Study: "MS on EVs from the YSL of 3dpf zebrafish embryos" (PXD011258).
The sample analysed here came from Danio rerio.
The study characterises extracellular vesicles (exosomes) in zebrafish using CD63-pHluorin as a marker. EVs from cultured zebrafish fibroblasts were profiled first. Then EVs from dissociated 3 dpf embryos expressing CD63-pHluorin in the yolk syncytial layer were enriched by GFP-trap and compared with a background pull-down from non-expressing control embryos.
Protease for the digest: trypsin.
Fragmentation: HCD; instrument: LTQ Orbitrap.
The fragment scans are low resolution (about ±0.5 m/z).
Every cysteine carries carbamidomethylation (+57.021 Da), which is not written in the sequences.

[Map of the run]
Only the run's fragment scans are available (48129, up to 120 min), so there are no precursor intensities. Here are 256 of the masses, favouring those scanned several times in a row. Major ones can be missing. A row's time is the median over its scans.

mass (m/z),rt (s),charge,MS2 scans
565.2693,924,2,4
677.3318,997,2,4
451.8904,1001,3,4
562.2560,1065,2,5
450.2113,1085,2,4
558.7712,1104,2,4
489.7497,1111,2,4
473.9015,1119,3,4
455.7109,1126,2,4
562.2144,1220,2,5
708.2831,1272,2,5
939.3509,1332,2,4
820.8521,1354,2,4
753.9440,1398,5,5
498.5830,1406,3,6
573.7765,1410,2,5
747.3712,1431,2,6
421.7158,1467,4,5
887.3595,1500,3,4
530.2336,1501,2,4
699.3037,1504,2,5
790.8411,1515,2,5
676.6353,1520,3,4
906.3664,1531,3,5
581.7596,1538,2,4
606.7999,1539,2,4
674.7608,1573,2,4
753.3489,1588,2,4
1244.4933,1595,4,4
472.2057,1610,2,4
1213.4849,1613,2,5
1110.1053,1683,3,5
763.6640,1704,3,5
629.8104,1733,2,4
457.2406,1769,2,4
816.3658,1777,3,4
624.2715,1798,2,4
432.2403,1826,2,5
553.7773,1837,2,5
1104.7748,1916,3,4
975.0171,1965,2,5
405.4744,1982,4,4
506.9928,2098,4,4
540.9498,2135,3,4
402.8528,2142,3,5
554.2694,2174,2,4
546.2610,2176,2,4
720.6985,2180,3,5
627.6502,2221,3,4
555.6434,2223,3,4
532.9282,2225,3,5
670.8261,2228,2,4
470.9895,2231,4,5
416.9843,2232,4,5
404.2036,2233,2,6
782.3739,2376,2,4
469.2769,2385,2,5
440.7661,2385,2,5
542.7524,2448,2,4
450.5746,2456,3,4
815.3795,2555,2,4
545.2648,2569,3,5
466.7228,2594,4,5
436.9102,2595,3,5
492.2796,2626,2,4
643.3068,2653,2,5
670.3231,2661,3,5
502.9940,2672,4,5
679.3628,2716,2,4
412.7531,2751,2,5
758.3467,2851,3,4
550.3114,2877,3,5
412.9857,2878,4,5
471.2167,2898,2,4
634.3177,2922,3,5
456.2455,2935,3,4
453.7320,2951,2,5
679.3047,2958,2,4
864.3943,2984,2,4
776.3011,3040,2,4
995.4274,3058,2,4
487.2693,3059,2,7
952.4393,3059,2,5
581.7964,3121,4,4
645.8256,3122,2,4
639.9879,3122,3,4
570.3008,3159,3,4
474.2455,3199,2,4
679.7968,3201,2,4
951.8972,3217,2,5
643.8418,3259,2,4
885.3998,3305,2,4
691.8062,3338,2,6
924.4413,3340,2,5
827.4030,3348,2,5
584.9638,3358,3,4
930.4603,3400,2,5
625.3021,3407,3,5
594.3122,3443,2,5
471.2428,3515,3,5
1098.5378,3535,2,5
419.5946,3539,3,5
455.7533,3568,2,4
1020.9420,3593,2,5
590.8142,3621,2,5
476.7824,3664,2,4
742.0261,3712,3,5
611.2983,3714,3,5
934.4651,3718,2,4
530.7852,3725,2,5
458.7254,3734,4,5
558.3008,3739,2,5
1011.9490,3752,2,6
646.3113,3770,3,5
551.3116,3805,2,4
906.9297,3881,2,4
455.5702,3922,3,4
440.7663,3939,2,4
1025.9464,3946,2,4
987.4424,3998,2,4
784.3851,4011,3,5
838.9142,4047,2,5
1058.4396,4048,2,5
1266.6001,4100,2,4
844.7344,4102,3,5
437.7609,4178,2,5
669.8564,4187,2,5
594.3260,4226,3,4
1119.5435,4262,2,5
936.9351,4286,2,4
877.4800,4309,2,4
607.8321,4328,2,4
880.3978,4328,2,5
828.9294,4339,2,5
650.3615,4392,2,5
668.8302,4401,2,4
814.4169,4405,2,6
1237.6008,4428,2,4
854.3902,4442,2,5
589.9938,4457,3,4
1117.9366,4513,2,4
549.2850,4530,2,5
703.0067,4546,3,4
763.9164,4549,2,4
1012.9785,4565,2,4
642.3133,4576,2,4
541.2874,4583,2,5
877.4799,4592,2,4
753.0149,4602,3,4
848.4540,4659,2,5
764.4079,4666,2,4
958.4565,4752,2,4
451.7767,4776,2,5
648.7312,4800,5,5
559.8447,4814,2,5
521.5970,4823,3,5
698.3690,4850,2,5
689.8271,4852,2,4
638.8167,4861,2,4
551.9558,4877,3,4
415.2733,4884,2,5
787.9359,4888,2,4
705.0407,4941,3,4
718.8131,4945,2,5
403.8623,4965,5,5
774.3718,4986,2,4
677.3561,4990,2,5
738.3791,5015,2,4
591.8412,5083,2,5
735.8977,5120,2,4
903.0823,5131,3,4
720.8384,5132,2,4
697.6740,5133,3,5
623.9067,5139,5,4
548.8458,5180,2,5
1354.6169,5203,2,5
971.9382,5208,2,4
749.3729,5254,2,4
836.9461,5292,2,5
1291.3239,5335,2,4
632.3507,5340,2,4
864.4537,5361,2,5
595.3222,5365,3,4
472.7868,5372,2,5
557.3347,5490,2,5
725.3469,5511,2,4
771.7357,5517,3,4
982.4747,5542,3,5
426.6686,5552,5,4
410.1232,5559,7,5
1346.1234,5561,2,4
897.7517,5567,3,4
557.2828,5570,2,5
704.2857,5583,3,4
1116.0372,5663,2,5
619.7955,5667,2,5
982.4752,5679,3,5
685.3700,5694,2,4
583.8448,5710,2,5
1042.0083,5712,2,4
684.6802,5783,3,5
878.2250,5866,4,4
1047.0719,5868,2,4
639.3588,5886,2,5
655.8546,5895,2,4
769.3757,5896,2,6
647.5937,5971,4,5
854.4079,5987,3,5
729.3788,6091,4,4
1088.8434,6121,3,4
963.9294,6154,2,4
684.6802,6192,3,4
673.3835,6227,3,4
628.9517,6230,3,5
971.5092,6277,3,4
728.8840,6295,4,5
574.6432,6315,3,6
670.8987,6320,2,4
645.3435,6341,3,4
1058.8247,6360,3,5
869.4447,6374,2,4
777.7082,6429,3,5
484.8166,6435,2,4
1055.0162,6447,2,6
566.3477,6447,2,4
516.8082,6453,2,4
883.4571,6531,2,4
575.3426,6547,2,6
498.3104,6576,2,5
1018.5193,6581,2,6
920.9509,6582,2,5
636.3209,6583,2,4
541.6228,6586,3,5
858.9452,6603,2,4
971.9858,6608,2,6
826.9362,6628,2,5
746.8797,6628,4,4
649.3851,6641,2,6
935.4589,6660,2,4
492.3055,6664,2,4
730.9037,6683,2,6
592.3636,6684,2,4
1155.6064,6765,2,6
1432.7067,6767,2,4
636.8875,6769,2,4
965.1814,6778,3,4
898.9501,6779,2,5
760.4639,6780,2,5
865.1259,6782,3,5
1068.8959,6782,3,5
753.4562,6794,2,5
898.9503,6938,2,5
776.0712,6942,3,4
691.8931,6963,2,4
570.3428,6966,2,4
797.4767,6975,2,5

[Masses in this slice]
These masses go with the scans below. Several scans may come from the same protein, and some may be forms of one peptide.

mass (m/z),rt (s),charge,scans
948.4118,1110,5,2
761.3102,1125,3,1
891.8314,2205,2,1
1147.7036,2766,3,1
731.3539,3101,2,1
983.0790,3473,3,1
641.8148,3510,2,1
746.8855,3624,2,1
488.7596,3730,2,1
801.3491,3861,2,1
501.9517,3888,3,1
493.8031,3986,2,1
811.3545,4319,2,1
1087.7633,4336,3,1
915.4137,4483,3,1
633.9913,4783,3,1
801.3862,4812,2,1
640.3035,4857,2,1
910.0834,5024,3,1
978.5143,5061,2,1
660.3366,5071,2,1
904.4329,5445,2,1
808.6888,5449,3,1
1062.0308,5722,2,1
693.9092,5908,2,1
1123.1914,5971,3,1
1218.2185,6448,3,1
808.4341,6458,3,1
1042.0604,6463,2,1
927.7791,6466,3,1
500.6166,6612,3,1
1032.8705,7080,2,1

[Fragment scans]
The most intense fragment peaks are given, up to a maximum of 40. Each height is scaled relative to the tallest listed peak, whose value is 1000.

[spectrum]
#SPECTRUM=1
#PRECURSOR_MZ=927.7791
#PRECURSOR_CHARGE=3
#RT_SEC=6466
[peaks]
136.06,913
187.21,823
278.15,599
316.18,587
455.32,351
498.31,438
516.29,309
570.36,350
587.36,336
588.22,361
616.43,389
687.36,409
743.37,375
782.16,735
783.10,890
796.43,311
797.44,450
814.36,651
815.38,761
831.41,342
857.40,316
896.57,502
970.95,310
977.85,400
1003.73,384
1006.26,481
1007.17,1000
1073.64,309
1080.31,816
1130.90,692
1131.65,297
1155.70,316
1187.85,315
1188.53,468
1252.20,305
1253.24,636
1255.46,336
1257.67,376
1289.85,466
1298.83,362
Candidate: YNEDTFGYEVPIREEGDYILVMK selected as M+1 (leaning)
From: Malectin (mlec, A9C3P0), if the peptide is right
Interpreted peaks: 782.16 y(13)++, 831.41 y(14)++, 977.85 y(16)++, 1006.26 y(17)++, 1187.85 y(20)++, 857.40 b(14)++, 278.15 y(2)+ or b(2)+, 1252.20 y(21)++ or b(21)++, 136.06 Imm-Y

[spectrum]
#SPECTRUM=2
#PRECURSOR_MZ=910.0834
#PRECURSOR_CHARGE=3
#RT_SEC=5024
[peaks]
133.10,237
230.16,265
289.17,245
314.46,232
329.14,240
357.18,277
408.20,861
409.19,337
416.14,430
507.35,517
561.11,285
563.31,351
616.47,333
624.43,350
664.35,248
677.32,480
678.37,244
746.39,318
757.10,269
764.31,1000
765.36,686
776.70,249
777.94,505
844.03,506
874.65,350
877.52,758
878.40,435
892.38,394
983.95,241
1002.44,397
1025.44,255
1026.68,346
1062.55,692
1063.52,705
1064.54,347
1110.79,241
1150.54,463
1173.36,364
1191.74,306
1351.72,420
Candidate: TGPCFTQVNNQMCQGQLSGIVCTK (fairly confident)
From: Fibrillin-2b isoform X2 (fbn2b, A0AC58IF03)
Interpreted peaks: 408.20 y(3)+, 507.35 y(4)+, 677.32 y(6)+, 764.31 y(7)+, 877.52 y(8)+, 1062.55 y(10)+, 416.14 b(4)+, 563.31 b(5)+, 664.35 b(6)+, 1026.68 b(18)++, 230.16 y(2)-H2O+, 409.19 y(3)+ M+1, 678.37 y(6)+ M+1, 878.40 y(8)+ M+1

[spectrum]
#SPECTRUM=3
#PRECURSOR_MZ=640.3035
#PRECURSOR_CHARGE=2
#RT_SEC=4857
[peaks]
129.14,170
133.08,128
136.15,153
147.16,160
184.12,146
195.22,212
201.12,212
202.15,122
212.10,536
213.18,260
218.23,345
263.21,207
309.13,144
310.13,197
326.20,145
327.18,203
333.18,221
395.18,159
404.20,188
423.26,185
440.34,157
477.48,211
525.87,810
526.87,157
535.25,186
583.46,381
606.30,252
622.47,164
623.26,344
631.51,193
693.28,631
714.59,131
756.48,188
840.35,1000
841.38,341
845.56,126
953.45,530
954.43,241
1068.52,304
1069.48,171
Candidate: NPDIFSAMADAK (confident)
From: Collagen alpha-1(XXVIII) chain (col28a2a, F1QAB3)
Interpreted peaks: 147.16 y(1)+, 218.23 y(2)+, 333.18 y(3)+, 404.20 y(4)+, 535.25 y(5)+, 606.30 y(6)+, 693.28 y(7)+, 840.35 y(8)+, 953.45 y(9)+, 477.48 y(9)++, 1068.52 y(10)+, 583.46 y(11)++, 212.10 b(2)+, 327.18 b(3)+, 440.34 b(4)+, 129.14 y(1)-H2O+, 201.12 y(2)-NH3+, 525.87 y(10)-H2O++, 195.22 b(2)-NH3+, 309.13 b(3)-H2O+, 310.13 b(3)-NH3+, 423.26 b(4)-NH3+, 184.12 a(2)+, 631.51 parent-H2O++, 841.38 y(8)+ M+1, 954.43 y(9)+ M+1, 1069.48 y(10)+ M+1

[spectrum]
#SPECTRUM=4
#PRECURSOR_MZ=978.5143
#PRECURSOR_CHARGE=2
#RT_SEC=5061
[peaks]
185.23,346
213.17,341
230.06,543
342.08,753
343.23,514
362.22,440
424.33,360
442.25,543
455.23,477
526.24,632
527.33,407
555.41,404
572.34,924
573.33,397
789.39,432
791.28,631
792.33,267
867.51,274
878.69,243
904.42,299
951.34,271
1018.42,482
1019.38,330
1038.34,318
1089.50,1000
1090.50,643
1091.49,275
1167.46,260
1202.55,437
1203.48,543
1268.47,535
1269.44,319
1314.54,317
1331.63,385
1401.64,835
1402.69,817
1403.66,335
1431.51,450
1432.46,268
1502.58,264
Candidate: VITQIAQLANDGCPLSQK (confident)
From: Collagen alpha-1(XXVIII) chain (col28a2a, F1QAB3)
Interpreted peaks: 362.22 y(3)+, 572.34 y(5)+, 789.39 y(7)+, 904.42 y(8)+, 1018.42 y(9)+, 1089.50 y(10)+, 1202.55 y(11)+, 1401.64 y(13)+, 213.17 b(2)+, 442.25 b(4)+, 555.41 b(5)+, 867.51 b(8)+, 1167.46 b(11)+, 424.33 b(4)-H2O+, 185.23 a(2)+, 573.33 y(5)+ M+1, 1019.38 y(9)+ M+1, 1090.50 y(10)+ M+1, 1402.69 y(13)+ M+1

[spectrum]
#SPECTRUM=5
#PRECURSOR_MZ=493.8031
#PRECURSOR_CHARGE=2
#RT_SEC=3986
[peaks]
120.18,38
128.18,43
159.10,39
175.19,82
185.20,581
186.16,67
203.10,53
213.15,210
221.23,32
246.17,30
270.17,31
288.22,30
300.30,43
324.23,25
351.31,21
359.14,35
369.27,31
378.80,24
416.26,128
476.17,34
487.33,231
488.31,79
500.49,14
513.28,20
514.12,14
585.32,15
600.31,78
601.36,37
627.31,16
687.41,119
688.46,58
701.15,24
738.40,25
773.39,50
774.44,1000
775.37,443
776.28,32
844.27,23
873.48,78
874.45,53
Candidate: IVSSIQALR (confident)
From: Ephrin type-A receptor 6 isoform X1 (epha6, A0AA53EB82)
Interpreted peaks: 175.19 y(1)+, 288.22 y(2)+, 359.14 y(3)+, 487.33 y(4)+, 687.41 y(6)+, 774.44 y(7)+, 873.48 y(8)+, 213.15 b(2)+, 300.30 b(3)+, 270.17 y(2)-H2O+, 369.27 b(4)-H2O+, 185.20 a(2)+, 488.31 y(4)+ M+1, 688.46 y(6)+ M+1, 775.37 y(7)+ M+1, 874.45 y(8)+ M+1

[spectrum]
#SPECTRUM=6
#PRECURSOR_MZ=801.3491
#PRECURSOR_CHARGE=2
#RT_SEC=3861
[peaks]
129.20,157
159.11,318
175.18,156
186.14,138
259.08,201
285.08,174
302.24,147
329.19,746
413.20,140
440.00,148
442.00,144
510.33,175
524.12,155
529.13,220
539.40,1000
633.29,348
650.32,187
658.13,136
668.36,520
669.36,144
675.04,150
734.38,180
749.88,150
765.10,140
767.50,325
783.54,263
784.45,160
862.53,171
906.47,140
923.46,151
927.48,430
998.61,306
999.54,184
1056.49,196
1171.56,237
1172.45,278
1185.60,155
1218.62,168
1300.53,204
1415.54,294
Candidate: WDEDECVEPLPGR (confident)
From: Fibrillin-2b isoform X2 (fbn2b, A0AC58IF03)
Interpreted peaks: 175.18 y(1)+, 329.19 y(3)+, 539.40 y(5)+, 668.36 y(6)+, 767.50 y(7)+, 927.48 y(8)+, 1056.49 y(9)+, 1171.56 y(10)+, 1300.53 y(11)+, 1415.54 y(12)+, 302.24 b(2)+, 650.32 y(6)-H2O+, 285.08 b(2)-NH3+, 413.20 b(3)-H2O+, 529.13 b(4)-NH3+ or y(9)++, 669.36 y(6)+ M+1

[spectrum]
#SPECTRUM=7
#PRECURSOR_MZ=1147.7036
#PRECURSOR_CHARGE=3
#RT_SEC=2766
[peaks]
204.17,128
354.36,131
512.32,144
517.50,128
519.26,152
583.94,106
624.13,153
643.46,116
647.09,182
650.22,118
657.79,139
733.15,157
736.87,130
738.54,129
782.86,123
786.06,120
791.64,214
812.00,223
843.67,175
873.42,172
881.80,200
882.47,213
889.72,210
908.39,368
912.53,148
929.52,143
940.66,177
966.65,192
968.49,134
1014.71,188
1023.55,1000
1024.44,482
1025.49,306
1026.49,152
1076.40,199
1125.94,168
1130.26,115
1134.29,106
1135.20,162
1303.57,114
Candidate: no peptide assigned

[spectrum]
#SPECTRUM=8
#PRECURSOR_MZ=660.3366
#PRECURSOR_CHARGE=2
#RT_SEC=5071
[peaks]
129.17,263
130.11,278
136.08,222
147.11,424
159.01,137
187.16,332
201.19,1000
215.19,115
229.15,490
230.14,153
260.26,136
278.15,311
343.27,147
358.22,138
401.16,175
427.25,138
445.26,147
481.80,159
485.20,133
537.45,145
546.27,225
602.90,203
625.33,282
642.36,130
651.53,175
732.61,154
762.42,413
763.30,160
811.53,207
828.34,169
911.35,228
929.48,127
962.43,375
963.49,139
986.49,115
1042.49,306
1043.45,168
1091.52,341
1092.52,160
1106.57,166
Candidate: DLESLHSFIMK (confident)
From: Thioredoxin domain-containing protein 5 (txndc5, F1R184)
Interpreted peaks: 147.11 y(1)+, 278.15 y(2)+, 625.33 y(5)+, 762.42 y(6)+, 962.43 y(8)+, 481.80 y(8)++, 1091.52 y(9)+, 546.27 y(9)++, 602.90 y(10)++, 229.15 b(2)+, 358.22 b(3)+, 445.26 b(4)+, 929.48 b(8)+, 1042.49 b(9)+, 129.17 y(1)-H2O+, 130.11 y(1)-NH3+, 537.45 y(9)-H2O++, 427.25 b(4)-H2O+, 911.35 b(8)-H2O+, 201.19 a(2)+, 651.53 parent-H2O++, 763.30 y(6)+ M+1, 963.49 y(8)+ M+1, 1043.45 b(9)+ M+1, 1092.52 y(9)+ M+1

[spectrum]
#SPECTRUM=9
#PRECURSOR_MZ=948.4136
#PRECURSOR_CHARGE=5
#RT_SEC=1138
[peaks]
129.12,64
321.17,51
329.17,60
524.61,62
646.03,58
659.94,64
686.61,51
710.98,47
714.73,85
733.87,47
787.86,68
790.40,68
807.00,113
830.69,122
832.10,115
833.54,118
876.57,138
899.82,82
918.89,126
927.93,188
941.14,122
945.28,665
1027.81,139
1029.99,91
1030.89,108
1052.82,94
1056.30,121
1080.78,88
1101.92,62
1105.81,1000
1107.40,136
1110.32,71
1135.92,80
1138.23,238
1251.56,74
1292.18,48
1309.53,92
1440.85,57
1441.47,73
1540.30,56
Candidate: no reliable match

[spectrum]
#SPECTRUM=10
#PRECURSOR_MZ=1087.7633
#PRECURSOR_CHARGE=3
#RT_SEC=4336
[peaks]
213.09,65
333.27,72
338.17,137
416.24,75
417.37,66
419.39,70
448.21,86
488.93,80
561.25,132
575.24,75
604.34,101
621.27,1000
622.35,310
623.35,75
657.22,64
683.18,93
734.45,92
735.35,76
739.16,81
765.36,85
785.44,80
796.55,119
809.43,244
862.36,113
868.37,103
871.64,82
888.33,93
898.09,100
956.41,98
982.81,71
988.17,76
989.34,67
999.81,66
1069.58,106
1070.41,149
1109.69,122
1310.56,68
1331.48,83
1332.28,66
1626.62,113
Candidate: TCADIDECEDTPDICDGGQCTNIPGEYR (fairly confident)
From: Fibrillin-2b isoform X2 (fbn2b, A0AC58IF03)
Interpreted peaks: 338.17 y(2)+, 621.27 y(5)+, 734.45 y(6)+, 1109.69 y(9)+, 1626.62 y(14)+, 333.27 b(3)+, 448.21 b(4)+, 561.25 b(5)+, 1310.56 b(11)+, 898.09 b(15)++, 604.34 y(5)-NH3+, 809.43 b(14)-H2O++, 622.35 y(5)+ M+1

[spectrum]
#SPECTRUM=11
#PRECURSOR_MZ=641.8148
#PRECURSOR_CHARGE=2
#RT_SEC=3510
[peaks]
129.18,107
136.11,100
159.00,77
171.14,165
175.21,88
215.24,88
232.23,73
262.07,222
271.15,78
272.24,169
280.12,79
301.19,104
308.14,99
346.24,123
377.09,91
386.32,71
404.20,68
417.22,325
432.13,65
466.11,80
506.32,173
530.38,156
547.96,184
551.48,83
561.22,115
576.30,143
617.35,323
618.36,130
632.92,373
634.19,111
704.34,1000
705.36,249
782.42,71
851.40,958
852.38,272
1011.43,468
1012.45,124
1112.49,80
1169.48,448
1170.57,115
Candidate: IGTCFSSLANGR (confident)
From: Fibrillin-2b isoform X2 (fbn2b, A0AC58IF03)
Interpreted peaks: 175.21 y(1)+, 232.23 y(2)+, 346.24 y(3)+, 417.22 y(4)+, 530.38 y(5)+, 617.35 y(6)+, 704.34 y(7)+, 851.40 y(8)+, 1011.43 y(9)+, 506.32 y(9)++, 1112.49 y(10)+, 1169.48 y(11)+, 171.14 b(2)+, 272.24 b(3)+, 432.13 b(4)+, 547.96 y(10)-H2O++, 576.30 y(11)-H2O++, 561.22 b(5)-H2O+, 404.20 a(4)+, 632.92 parent-H2O++, 618.36 y(6)+ M+1, 705.36 y(7)+ M+1, 852.38 y(8)+ M+1, 1012.45 y(9)+ M+1, 1170.57 y(11)+ M+1

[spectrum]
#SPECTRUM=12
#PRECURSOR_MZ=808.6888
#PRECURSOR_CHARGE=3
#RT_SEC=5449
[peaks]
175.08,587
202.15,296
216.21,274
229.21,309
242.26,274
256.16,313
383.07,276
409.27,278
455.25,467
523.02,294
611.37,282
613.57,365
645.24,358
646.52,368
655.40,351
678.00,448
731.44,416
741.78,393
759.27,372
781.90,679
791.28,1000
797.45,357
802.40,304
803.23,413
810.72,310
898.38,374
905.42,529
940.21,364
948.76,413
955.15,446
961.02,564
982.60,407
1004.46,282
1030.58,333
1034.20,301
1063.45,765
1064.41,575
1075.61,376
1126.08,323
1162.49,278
Candidate: unidentified

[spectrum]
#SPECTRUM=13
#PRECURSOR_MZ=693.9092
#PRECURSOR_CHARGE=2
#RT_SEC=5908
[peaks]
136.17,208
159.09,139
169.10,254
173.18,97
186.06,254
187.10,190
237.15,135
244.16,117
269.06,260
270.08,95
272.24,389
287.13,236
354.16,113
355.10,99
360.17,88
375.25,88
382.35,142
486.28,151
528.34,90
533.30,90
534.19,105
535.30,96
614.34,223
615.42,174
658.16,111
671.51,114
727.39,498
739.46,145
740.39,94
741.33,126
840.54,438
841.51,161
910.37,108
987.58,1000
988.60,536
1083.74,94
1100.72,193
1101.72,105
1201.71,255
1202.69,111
Candidate: GQTIFIIQTIPR (confident)
From: Phosphoribosyl pyrophosphate synthase-associated protein 1 isoform X1 (prpsap1, A0AC58IL06)
Interpreted peaks: 272.24 y(2)+, 486.28 y(4)+, 614.34 y(5)+, 727.39 y(6)+, 840.54 y(7)+, 987.58 y(8)+, 1100.72 y(9)+, 1201.71 y(10)+, 186.06 b(2)+, 287.13 b(3)+, 169.10 b(2)-NH3+, 269.06 b(3)-H2O+, 841.51 y(7)+ M+1, 988.60 y(8)+ M+1, 1101.72 y(9)+ M+1, 1202.69 y(10)+ M+1

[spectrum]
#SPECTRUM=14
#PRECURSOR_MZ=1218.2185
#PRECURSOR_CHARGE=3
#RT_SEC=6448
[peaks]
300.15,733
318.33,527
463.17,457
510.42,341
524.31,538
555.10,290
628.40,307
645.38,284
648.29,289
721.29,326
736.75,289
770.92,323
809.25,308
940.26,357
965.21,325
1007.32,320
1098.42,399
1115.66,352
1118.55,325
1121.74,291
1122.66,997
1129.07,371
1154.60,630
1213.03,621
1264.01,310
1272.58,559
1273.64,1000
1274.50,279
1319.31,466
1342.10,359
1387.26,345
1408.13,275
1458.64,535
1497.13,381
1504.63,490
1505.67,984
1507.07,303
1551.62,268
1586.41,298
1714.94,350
Candidate: SETYYPGDTIVHSAGEATSVQWSSGTWMVEYGR selected as M+1 (fairly confident)
From: Sigma non-opioid intracellular receptor 1 (sigmar1, Q7ZWG9)
Interpreted peaks: 524.31 y(4)+, 1098.42 y(9)+, 1272.58 y(11)+, 1458.64 y(12)+, 1504.63 y(28)++, 1586.41 y(29)++, 318.33 b(3)+, 300.15 b(3)-H2O+, 463.17 b(4)-H2O+, 940.26 y(7)+ or b(18)++

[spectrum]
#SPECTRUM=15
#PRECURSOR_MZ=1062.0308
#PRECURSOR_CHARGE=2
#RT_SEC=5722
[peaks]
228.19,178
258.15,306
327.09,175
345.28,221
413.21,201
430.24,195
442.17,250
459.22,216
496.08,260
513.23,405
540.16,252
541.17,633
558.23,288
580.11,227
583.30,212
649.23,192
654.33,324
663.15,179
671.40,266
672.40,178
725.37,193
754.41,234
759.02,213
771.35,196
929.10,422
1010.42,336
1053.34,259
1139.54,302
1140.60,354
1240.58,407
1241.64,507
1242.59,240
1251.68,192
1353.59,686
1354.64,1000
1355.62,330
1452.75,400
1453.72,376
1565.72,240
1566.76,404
Candidate: QESNVLVLTESNFDETVAK (confident)
From: Thioredoxin domain-containing protein 5 (txndc5, F1R184)
Interpreted peaks: 1010.42 y(9)+, 1139.54 y(10)+, 1240.58 y(11)+, 1353.59 y(12)+, 1452.75 y(13)+, 1565.72 y(14)+, 258.15 b(2)+, 345.28 b(3)+, 459.22 b(4)+, 558.23 b(5)+, 671.40 b(6)+, 327.09 b(3)-H2O+, 442.17 b(4)-NH3+, 540.16 b(5)-H2O+, 541.17 b(5)-NH3+, 654.33 b(6)-NH3+, 1053.34 parent-H2O++, 1453.72 y(13)+ M+1

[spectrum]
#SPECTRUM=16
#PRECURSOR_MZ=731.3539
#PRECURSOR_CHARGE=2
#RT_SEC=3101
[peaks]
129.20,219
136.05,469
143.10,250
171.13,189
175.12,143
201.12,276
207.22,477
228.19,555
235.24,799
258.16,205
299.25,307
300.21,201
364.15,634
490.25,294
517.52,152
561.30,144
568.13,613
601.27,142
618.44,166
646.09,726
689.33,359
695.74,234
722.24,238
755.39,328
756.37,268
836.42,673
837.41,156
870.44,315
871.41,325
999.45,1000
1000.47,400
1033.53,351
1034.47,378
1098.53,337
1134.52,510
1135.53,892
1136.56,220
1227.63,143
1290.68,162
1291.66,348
Candidate: YAEVYFAQSQQK (confident)
From: Malectin (mlec, A9C3P0)
Interpreted peaks: 490.25 y(4)+, 618.44 y(5)+, 689.33 y(6)+, 836.42 y(7)+, 999.45 y(8)+, 1098.53 y(9)+, 1227.63 y(10)+, 235.24 b(2)+, 364.15 b(3)+, 258.16 y(2)-NH3+, 601.27 y(5)-NH3+, 207.22 a(2)+, 129.20 y(1)-H2O+ or y(2)-H2O++, 722.24 parent-H2O++, 837.41 y(7)+ M+1, 1000.47 y(8)+ M+1

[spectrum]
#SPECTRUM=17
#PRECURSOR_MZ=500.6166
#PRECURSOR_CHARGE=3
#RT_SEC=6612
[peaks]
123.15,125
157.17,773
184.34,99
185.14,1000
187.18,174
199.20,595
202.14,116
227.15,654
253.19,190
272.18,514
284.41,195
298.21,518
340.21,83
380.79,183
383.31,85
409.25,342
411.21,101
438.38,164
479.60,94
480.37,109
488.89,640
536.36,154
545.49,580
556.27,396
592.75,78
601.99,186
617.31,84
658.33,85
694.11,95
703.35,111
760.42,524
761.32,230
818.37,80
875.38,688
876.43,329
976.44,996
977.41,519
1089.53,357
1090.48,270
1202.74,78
Candidate: IALLLTDGFFHPR (confident)
From: Collagen alpha-1(XXVIII) chain (col28a2a, F1QAB3)
Interpreted peaks: 272.18 y(2)+, 409.25 y(3)+, 556.27 y(4)+, 703.35 y(5)+, 760.42 y(6)+, 380.79 y(6)++, 875.38 y(7)+, 438.38 y(7)++, 976.44 y(8)+, 488.89 y(8)++, 1089.53 y(9)+, 545.49 y(9)++, 1202.74 y(10)+, 601.99 y(10)++, 658.33 y(11)++, 694.11 y(12)++, 185.14 b(2)+, 298.21 b(3)+, 411.21 b(4)+, 536.36 y(9)-H2O++, 592.75 y(10)-H2O++, 157.17 a(2)+, 383.31 a(4)+, 761.32 y(6)+ M+1, 876.43 y(7)+ M+1, 977.41 y(8)+ M+1, 1090.48 y(9)+ M+1

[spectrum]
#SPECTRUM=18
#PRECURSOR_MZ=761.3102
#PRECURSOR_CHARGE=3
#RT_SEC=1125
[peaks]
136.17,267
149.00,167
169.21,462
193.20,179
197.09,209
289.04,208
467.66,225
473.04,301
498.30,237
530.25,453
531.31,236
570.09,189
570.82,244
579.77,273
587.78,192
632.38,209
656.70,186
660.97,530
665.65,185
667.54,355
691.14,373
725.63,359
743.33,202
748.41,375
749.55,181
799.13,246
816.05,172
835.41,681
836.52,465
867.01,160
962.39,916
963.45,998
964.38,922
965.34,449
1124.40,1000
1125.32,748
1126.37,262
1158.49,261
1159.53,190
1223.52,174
Candidate: GYTGTHCGQPVCESGCQNGGR (fairly confident)
From: Fibrillin-2b isoform X2 (fbn2b, A0AC58IF03)
Interpreted peaks: 289.04 y(3)+, 531.31 y(5)+, 691.14 y(6)+, 748.41 y(7)+, 835.41 y(8)+, 964.38 y(9)+, 1124.40 y(10)+, 1223.52 y(11)+, 660.97 y(12)++, 962.39 b(9)+, 530.25 b(10)++, 1158.49 b(11)+, 579.77 b(11)++, 570.82 b(11)-H2O++, 193.20 a(2)+, 136.17 Imm-Y, 749.55 y(7)+ M+1, 836.52 y(8)+ M+1, 965.34 y(9)+ M+1, 1125.32 y(10)+ M+1, 1159.53 b(11)+ M+1

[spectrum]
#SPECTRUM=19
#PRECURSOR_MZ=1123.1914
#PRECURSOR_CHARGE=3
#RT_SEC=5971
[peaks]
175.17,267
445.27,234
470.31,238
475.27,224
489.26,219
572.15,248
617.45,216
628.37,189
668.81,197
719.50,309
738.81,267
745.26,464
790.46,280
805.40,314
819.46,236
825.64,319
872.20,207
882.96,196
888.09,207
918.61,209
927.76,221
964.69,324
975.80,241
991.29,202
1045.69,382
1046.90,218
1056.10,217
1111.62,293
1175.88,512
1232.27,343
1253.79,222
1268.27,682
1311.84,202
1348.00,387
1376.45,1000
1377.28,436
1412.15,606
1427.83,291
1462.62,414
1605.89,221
Candidate: VTDETAGCALTCAQFHPDGLIFGTGTGDSQIK (fairly confident)
From: Pre-mRNA-processing factor 19 (prpf19, Q7ZV92)
Interpreted peaks: 475.27 y(4)+, 805.40 y(8)+, 668.81 y(13)++, 1605.89 y(16)+, 872.20 y(17)++, 1175.88 y(22)++, 1232.27 y(23)++, 1348.00 y(25)++, 1376.45 y(26)++, 1412.15 y(27)++, 1462.62 y(28)++, 445.27 b(4)+, 617.45 b(6)+, 572.15 y(5)-H2O+

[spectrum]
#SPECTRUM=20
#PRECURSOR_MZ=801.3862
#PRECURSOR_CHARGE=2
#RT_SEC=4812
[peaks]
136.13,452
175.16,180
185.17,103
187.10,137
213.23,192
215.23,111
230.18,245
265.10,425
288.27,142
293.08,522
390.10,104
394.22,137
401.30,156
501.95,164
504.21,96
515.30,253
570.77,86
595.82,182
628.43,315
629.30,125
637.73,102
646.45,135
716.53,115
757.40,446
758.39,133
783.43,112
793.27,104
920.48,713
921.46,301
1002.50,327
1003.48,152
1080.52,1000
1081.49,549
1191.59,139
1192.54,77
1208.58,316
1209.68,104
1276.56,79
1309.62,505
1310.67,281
Candidate: YETQCYELNLIR (confident)
From: AMP deaminase (ampd1, Q6P3G5)
Interpreted peaks: 175.16 y(1)+, 288.27 y(2)+, 401.30 y(3)+, 515.30 y(4)+, 628.43 y(5)+, 757.40 y(6)+, 920.48 y(7)+, 1080.52 y(8)+, 1208.58 y(9)+, 1309.62 y(10)+, 293.08 b(2)+, 394.22 b(3)+, 1191.59 y(9)-NH3+, 595.82 y(9)-H2O++, 646.45 y(10)-H2O++, 504.21 b(4)-H2O+, 265.10 a(2)+, 629.30 y(5)+ M+1, 758.39 y(6)+ M+1, 921.46 y(7)+ M+1, 1081.49 y(8)+ M+1, 1192.54 y(9)-NH3+ M+1, 1209.68 y(9)+ M+1, 1310.67 y(10)+ M+1

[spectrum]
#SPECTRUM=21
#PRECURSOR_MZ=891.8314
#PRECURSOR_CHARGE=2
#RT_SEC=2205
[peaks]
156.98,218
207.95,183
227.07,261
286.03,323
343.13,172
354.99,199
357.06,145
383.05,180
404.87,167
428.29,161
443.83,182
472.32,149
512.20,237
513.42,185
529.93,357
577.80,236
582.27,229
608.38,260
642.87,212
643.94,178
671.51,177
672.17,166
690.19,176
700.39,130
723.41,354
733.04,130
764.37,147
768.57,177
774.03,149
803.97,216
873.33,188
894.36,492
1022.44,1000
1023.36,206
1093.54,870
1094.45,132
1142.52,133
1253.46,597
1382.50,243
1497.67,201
Candidate: [Acetyl]-DQDECAEGLDDCASR (leaning)
From: Fibrillin-2b isoform X2 (fbn2b, A0AC58IF03), if the peptide is right
Interpreted peaks: 608.38 y(5)+, 723.41 y(6)+, 1022.44 y(9)+, 1093.54 y(10)+, 1253.46 y(11)+, 1382.50 y(12)+, 1497.67 y(13)+, 286.03 b(2)+, 529.93 b(4)+, 690.19 b(5)+, 156.98 y(1)-H2O+, 383.05 b(3)-H2O+, 512.20 b(4)-H2O+, 672.17 b(5)-H2O+, 873.33 b(7)-NH3+, 1023.36 y(9)+ M+1, 1094.45 y(10)+ M+1

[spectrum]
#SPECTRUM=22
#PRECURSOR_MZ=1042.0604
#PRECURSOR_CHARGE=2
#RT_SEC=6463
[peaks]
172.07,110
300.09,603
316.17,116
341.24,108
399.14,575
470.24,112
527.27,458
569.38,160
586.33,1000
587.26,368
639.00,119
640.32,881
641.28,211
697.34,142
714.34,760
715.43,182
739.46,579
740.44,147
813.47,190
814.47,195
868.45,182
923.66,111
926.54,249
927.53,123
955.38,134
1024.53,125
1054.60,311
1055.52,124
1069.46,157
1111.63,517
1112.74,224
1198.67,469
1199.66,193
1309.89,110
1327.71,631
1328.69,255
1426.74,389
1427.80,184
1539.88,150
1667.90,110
Candidate: unknown

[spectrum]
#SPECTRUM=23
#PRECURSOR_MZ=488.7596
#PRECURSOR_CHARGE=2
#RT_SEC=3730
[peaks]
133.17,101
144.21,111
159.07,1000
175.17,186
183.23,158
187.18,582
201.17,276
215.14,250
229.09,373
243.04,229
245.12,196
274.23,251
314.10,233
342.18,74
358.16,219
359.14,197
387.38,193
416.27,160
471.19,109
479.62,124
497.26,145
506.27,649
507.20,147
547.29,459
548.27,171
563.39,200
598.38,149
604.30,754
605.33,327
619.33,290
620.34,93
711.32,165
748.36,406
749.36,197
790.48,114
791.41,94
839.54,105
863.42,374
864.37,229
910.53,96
Candidate: LDEIFSPR (confident)
From: Protein tweety homolog 2-like (ttyh2l, Q6NUZ2)
Interpreted peaks: 175.17 y(1)+, 506.27 y(4)+, 619.33 y(5)+, 748.36 y(6)+, 863.42 y(7)+, 229.09 b(2)+, 358.16 b(3)+, 471.19 b(4)+, 342.18 y(3)-NH3+, 201.17 a(2)+, 479.62 parent-H2O++, 507.20 y(4)+ M+1, 620.34 y(5)+ M+1, 749.36 y(6)+ M+1, 864.37 y(7)+ M+1

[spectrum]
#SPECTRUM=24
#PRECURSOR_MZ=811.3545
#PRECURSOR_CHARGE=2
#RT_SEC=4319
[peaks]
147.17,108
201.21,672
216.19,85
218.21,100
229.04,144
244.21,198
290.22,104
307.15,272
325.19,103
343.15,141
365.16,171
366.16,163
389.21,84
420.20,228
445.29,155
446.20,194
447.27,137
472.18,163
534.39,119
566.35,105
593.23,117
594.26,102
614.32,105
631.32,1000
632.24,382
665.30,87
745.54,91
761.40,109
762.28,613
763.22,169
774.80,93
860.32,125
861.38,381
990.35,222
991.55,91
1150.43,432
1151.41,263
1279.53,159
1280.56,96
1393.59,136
Candidate: DINECEVMPNLCK (confident)
From: Fibrillin-2b isoform X2 (fbn2b, A0AC58IF03)
Interpreted peaks: 147.17 y(1)+, 307.15 y(2)+, 420.20 y(3)+, 534.39 y(4)+, 631.32 y(5)+, 762.28 y(6)+, 861.38 y(7)+, 990.35 y(8)+, 1150.43 y(9)+, 1279.53 y(10)+, 1393.59 y(11)+, 229.04 b(2)+, 343.15 b(3)+, 472.18 b(4)+, 761.40 b(6)+, 860.32 b(7)+, 325.19 b(3)-H2O+, 201.21 a(2)+, 614.32 y(5)-NH3+ or b(5)-H2O+, 763.22 y(6)+ M+1, 1151.41 y(9)+ M+1, 1280.56 y(10)+ M+1

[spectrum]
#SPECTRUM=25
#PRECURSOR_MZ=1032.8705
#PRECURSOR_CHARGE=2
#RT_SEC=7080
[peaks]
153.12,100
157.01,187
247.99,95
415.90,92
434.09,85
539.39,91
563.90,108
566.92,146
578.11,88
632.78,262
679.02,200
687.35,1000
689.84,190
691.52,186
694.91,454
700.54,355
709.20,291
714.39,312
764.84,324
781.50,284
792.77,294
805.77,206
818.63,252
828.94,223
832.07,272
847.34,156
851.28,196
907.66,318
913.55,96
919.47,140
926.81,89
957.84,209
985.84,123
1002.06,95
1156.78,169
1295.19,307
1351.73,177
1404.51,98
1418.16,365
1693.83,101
Candidate: none found

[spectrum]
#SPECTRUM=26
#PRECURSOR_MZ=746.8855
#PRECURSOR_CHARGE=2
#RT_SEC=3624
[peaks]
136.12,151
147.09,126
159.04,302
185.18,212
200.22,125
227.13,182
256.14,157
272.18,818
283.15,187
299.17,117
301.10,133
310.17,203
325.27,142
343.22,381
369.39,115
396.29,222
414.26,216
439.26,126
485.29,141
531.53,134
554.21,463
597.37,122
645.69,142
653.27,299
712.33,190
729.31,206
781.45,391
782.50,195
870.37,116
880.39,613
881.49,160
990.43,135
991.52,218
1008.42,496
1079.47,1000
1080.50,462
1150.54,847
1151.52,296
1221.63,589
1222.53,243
Candidate: SALAAAQVQVDEYK (confident)
From: Golgi integral membrane protein 4a (golim4a, A5D6U4)
Interpreted peaks: 147.09 y(1)+, 310.17 y(2)+, 439.26 y(3)+, 554.21 y(4)+, 653.27 y(5)+, 781.45 y(6)+, 880.39 y(7)+, 1008.42 y(8)+, 1079.47 y(9)+, 1150.54 y(10)+, 1221.63 y(11)+, 159.04 b(2)+, 272.18 b(3)+, 343.22 b(4)+, 414.26 b(5)+, 485.29 b(6)+, 712.33 b(8)+, 990.43 y(8)-H2O+, 991.52 y(8)-NH3+, 325.27 b(4)-H2O+, 396.29 b(5)-H2O+, 136.12 Imm-Y, 782.50 y(6)+ M+1, 881.49 y(7)+ M+1, 1080.50 y(9)+ M+1, 1151.52 y(10)+ M+1, 1222.53 y(11)+ M+1

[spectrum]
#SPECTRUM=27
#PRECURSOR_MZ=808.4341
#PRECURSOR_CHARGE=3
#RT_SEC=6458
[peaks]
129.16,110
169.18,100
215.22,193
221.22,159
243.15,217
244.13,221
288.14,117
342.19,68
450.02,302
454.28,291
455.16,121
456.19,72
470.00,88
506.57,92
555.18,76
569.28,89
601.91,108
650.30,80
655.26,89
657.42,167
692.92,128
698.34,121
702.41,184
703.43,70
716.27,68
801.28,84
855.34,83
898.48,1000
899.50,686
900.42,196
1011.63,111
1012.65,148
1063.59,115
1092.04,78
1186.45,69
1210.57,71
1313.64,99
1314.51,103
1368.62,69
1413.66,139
Candidate: IEGETWKPEDQVLPVFTPLPK (confident)
From: AMP deaminase (ampd1, Q6P3G5)
Interpreted peaks: 244.13 y(2)+, 454.28 y(4)+, 702.41 y(6)+, 898.48 y(8)+, 450.02 y(8)++, 1011.63 y(9)+, 506.57 y(9)++, 243.15 b(2)+, 716.27 b(6)+, 1313.64 b(11)+, 657.42 b(11)++, 129.16 y(1)-H2O+, 215.22 a(2)+ or b(4)++, 455.16 y(4)+ M+1, 703.43 y(6)+ M+1, 899.50 y(8)+ M+1

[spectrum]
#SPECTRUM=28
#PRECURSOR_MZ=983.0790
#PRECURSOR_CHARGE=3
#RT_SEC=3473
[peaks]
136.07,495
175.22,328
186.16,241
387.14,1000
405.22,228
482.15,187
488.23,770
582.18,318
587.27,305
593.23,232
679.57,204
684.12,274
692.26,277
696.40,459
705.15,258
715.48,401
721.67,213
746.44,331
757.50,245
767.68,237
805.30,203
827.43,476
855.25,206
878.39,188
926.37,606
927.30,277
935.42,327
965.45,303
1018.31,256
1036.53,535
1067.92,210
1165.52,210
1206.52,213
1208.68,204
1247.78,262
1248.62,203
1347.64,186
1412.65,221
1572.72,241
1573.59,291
Candidate: HGQCVNMVGTYQCSCETGYQVTPDR (confident)
From: Fibrillin-2b isoform X2 (fbn2b, A0AC58IF03)
Interpreted peaks: 175.22 y(1)+, 387.14 y(3)+, 488.23 y(4)+, 587.27 y(5)+, 715.48 y(6)+, 878.39 y(7)+, 935.42 y(8)+, 1036.53 y(9)+, 1165.52 y(10)+, 1412.65 y(12)+, 1572.72 y(13)+, 582.18 b(5)+, 696.40 b(6)+, 827.43 b(7)+, 926.37 b(8)+, 1247.78 b(11)+, 965.45 b(9)-H2O+, 679.57 b(12)-H2O++, 136.07 Imm-Y, 927.30 b(8)+ M+1, 1248.62 b(11)+ M+1, 1573.59 y(13)+ M+1

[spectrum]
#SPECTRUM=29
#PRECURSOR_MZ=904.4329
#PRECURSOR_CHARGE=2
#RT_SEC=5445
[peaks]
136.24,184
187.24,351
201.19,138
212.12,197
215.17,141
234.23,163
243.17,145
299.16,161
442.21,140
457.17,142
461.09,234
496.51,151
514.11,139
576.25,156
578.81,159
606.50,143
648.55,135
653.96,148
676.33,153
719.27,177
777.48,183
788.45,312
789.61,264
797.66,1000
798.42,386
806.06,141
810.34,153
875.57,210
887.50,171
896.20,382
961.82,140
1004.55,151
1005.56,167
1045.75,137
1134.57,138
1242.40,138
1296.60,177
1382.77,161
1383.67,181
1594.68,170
Candidate: TLPNSCMESIVDNISK (confident)
From: ATP-dependent 6-phosphofructokinase (pfklb, A0A0R4ID68)
Interpreted peaks: 234.23 y(2)+, 461.09 y(4)+, 576.25 y(5)+, 788.45 y(7)+, 875.57 y(8)+, 1004.55 y(9)+, 648.55 y(11)++, 1382.77 y(12)+, 797.66 y(14)++, 215.17 b(2)+, 187.24 a(2)+

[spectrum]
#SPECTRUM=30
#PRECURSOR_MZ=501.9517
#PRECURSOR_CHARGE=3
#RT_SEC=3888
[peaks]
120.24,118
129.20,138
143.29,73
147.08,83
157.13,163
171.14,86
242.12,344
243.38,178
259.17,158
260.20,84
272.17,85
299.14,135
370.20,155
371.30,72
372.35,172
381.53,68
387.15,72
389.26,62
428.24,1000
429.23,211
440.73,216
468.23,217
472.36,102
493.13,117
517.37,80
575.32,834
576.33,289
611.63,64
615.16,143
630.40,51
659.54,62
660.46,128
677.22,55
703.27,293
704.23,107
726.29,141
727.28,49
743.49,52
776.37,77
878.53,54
Candidate: unassigned

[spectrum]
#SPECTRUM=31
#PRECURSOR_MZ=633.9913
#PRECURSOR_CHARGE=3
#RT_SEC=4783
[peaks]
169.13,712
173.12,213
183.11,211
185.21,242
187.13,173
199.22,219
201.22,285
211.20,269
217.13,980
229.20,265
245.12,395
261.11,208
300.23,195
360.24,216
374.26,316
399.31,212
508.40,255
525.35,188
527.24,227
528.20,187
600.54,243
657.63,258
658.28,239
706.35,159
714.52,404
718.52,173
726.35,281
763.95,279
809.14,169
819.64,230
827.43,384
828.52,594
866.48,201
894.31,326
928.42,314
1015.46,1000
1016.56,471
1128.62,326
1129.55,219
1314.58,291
Candidate: IMEVIDAISTTAQSHQR (confident)
From: ATP-dependent 6-phosphofructokinase (pfklb, A0A0R4ID68)
Interpreted peaks: 527.24 y(4)+, 726.35 y(6)+, 827.43 y(7)+, 928.42 y(8)+, 1015.46 y(9)+, 508.40 y(9)++, 1128.62 y(10)+, 600.54 y(11)++, 1314.58 y(12)+, 657.63 y(12)++, 714.52 y(13)++, 763.95 y(14)++, 828.52 y(15)++, 894.31 y(16)++, 245.12 b(2)+, 374.26 b(3)+, 819.64 y(15)-H2O++, 217.13 a(2)+, 1016.56 y(9)+ M+1, 1129.55 y(10)+ M+1

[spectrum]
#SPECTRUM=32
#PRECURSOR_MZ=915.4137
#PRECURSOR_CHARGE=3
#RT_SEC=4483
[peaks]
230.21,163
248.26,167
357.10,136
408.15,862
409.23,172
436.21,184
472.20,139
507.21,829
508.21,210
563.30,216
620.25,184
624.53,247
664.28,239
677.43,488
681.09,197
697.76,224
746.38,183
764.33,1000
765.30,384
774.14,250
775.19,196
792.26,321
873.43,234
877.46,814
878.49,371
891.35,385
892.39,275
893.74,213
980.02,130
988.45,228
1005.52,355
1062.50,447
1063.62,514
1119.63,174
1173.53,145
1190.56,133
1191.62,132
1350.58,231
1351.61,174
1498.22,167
Against scan 2, this peptide measures about 15.99 Da heavier. Recurring here: scan 2's b(5)+, b(6)+, y(3)+, y(4)+, y(6)+, y(7)+, y(8)+ and y(10)+.
Candidate: TGPCFTQVNNQM[Oxidation]CQGQLSGIVCTK (confident)
From: Fibrillin-2b isoform X2 (fbn2b, A0AC58IF03)
Interpreted peaks: 248.26 y(2)+, 408.15 y(3)+, 507.21 y(4)+, 620.25 y(5)+, 677.43 y(6)+, 764.33 y(7)+, 877.46 y(8)+, 1005.52 y(9)+, 1062.50 y(10)+, 1190.56 y(11)+, 1350.58 y(12)+, 563.30 b(5)+, 664.28 b(6)+, 792.26 b(7)+, 891.35 b(8)+, 697.76 b(12)++, 1119.63 b(20)++, 230.21 y(2)-H2O+, 746.38 y(7)-H2O+, 1173.53 y(11)-NH3+, 873.43 b(8)-H2O+, 988.45 y(9)-NH3+ or b(9)-NH3+, 409.23 y(3)+ M+1, 508.21 y(4)+ M+1, 765.30 y(7)+ M+1, 878.49 y(8)+ M+1, 892.39 b(8)+ M+1, 1351.61 y(12)+ M+1

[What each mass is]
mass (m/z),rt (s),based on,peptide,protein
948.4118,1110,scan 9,unknown,-
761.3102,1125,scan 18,GYTGTHCGQPVCESGCQNGGR,fbn2b
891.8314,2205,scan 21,[Acetyl]-DQDECAEGLDDCASR (uncertain),"fbn2b, if the peptide is right"
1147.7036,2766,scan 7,unknown,-
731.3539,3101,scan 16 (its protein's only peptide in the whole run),YAEVYFAQSQQK,mlec (rests on one peptide)
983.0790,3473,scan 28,HGQCVNMVGTYQCSCETGYQVTPDR,fbn2b
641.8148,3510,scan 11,IGTCFSSLANGR,fbn2b
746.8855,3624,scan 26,SALAAAQVQVDEYK,golim4a
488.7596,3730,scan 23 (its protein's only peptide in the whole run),LDEIFSPR,ttyh2l (rests on one peptide)
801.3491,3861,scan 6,WDEDECVEPLPGR,fbn2b
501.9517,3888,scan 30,unknown,-
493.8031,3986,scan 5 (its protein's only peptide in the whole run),IVSSIQALR,epha6 (rests on one peptide)
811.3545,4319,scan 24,DINECEVMPNLCK,fbn2b
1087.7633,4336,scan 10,TCADIDECEDTPDICDGGQCTNIPGEYR,fbn2b
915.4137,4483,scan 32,TGPCFTQVNNQM[Oxidation]CQGQLSGIVCTK,fbn2b
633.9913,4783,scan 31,IMEVIDAISTTAQSHQR,pfklb
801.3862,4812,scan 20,YETQCYELNLIR,ampd1
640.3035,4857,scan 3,NPDIFSAMADAK,col28a2a
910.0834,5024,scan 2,TGPCFTQVNNQMCQGQLSGIVCTK,fbn2b
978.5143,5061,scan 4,VITQIAQLANDGCPLSQK,col28a2a
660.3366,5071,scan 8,DLESLHSFIMK,txndc5
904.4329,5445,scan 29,TLPNSCMESIVDNISK,pfklb
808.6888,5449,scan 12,unknown,-
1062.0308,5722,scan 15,QESNVLVLTESNFDETVAK,txndc5
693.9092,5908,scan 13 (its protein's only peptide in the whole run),GQTIFIIQTIPR,prpsap1 (rests on one peptide)
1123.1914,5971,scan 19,VTDETAGCALTCAQFHPDGLIFGTGTGDSQIK,prpf19
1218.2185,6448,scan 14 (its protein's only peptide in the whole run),SETYYPGDTIVHSAGEATSVQWSSGTWMVEYGR selected as M+1,sigmar1 (rests on one peptide)
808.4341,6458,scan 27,IEGETWKPEDQVLPVFTPLPK,ampd1
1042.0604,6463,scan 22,unknown,-
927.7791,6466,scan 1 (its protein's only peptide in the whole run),YNEDTFGYEVPIREEGDYILVMK selected as M+1 (uncertain),"mlec, if the peptide is right (rests on one peptide)"
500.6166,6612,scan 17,IALLLTDGFFHPR,col28a2a
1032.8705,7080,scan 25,unknown,-

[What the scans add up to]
- Scans 2, 6, 10, 11, 18, 24, 28 and 32: 7 peptides of Fibrillin-2b isoform X2 (fbn2b, A0AC58IF03). These scans cover residues 138-158, 182-205, 332-343, 967-979, 1173-1197, 1240-1267 and 2409-2421 of its 2868 residues. Scan 21 may belong here too.
- Scans 3, 4 and 17: 3 peptides of Collagen alpha-1(XXVIII) chain (col28a2a, F1QAB3). These scans cover residues 167-191 and 239-256 of its 1208 residues.
- Scans 8 and 15: 2 peptides of Thioredoxin domain-containing protein 5 (txndc5, F1R184). These scans cover residues 291-309 and 387-397 of its 403 residues.
- Scans 20 and 27: 2 peptides of AMP deaminase (ampd1, Q6P3G5). These scans cover residues 140-160 and 700-711 of its 717 residues.
- Scans 29 and 31: 2 peptides of ATP-dependent 6-phosphofructokinase (pfklb, A0A0R4ID68). These scans cover residues 184-200 and 470-485 of its 779 residues.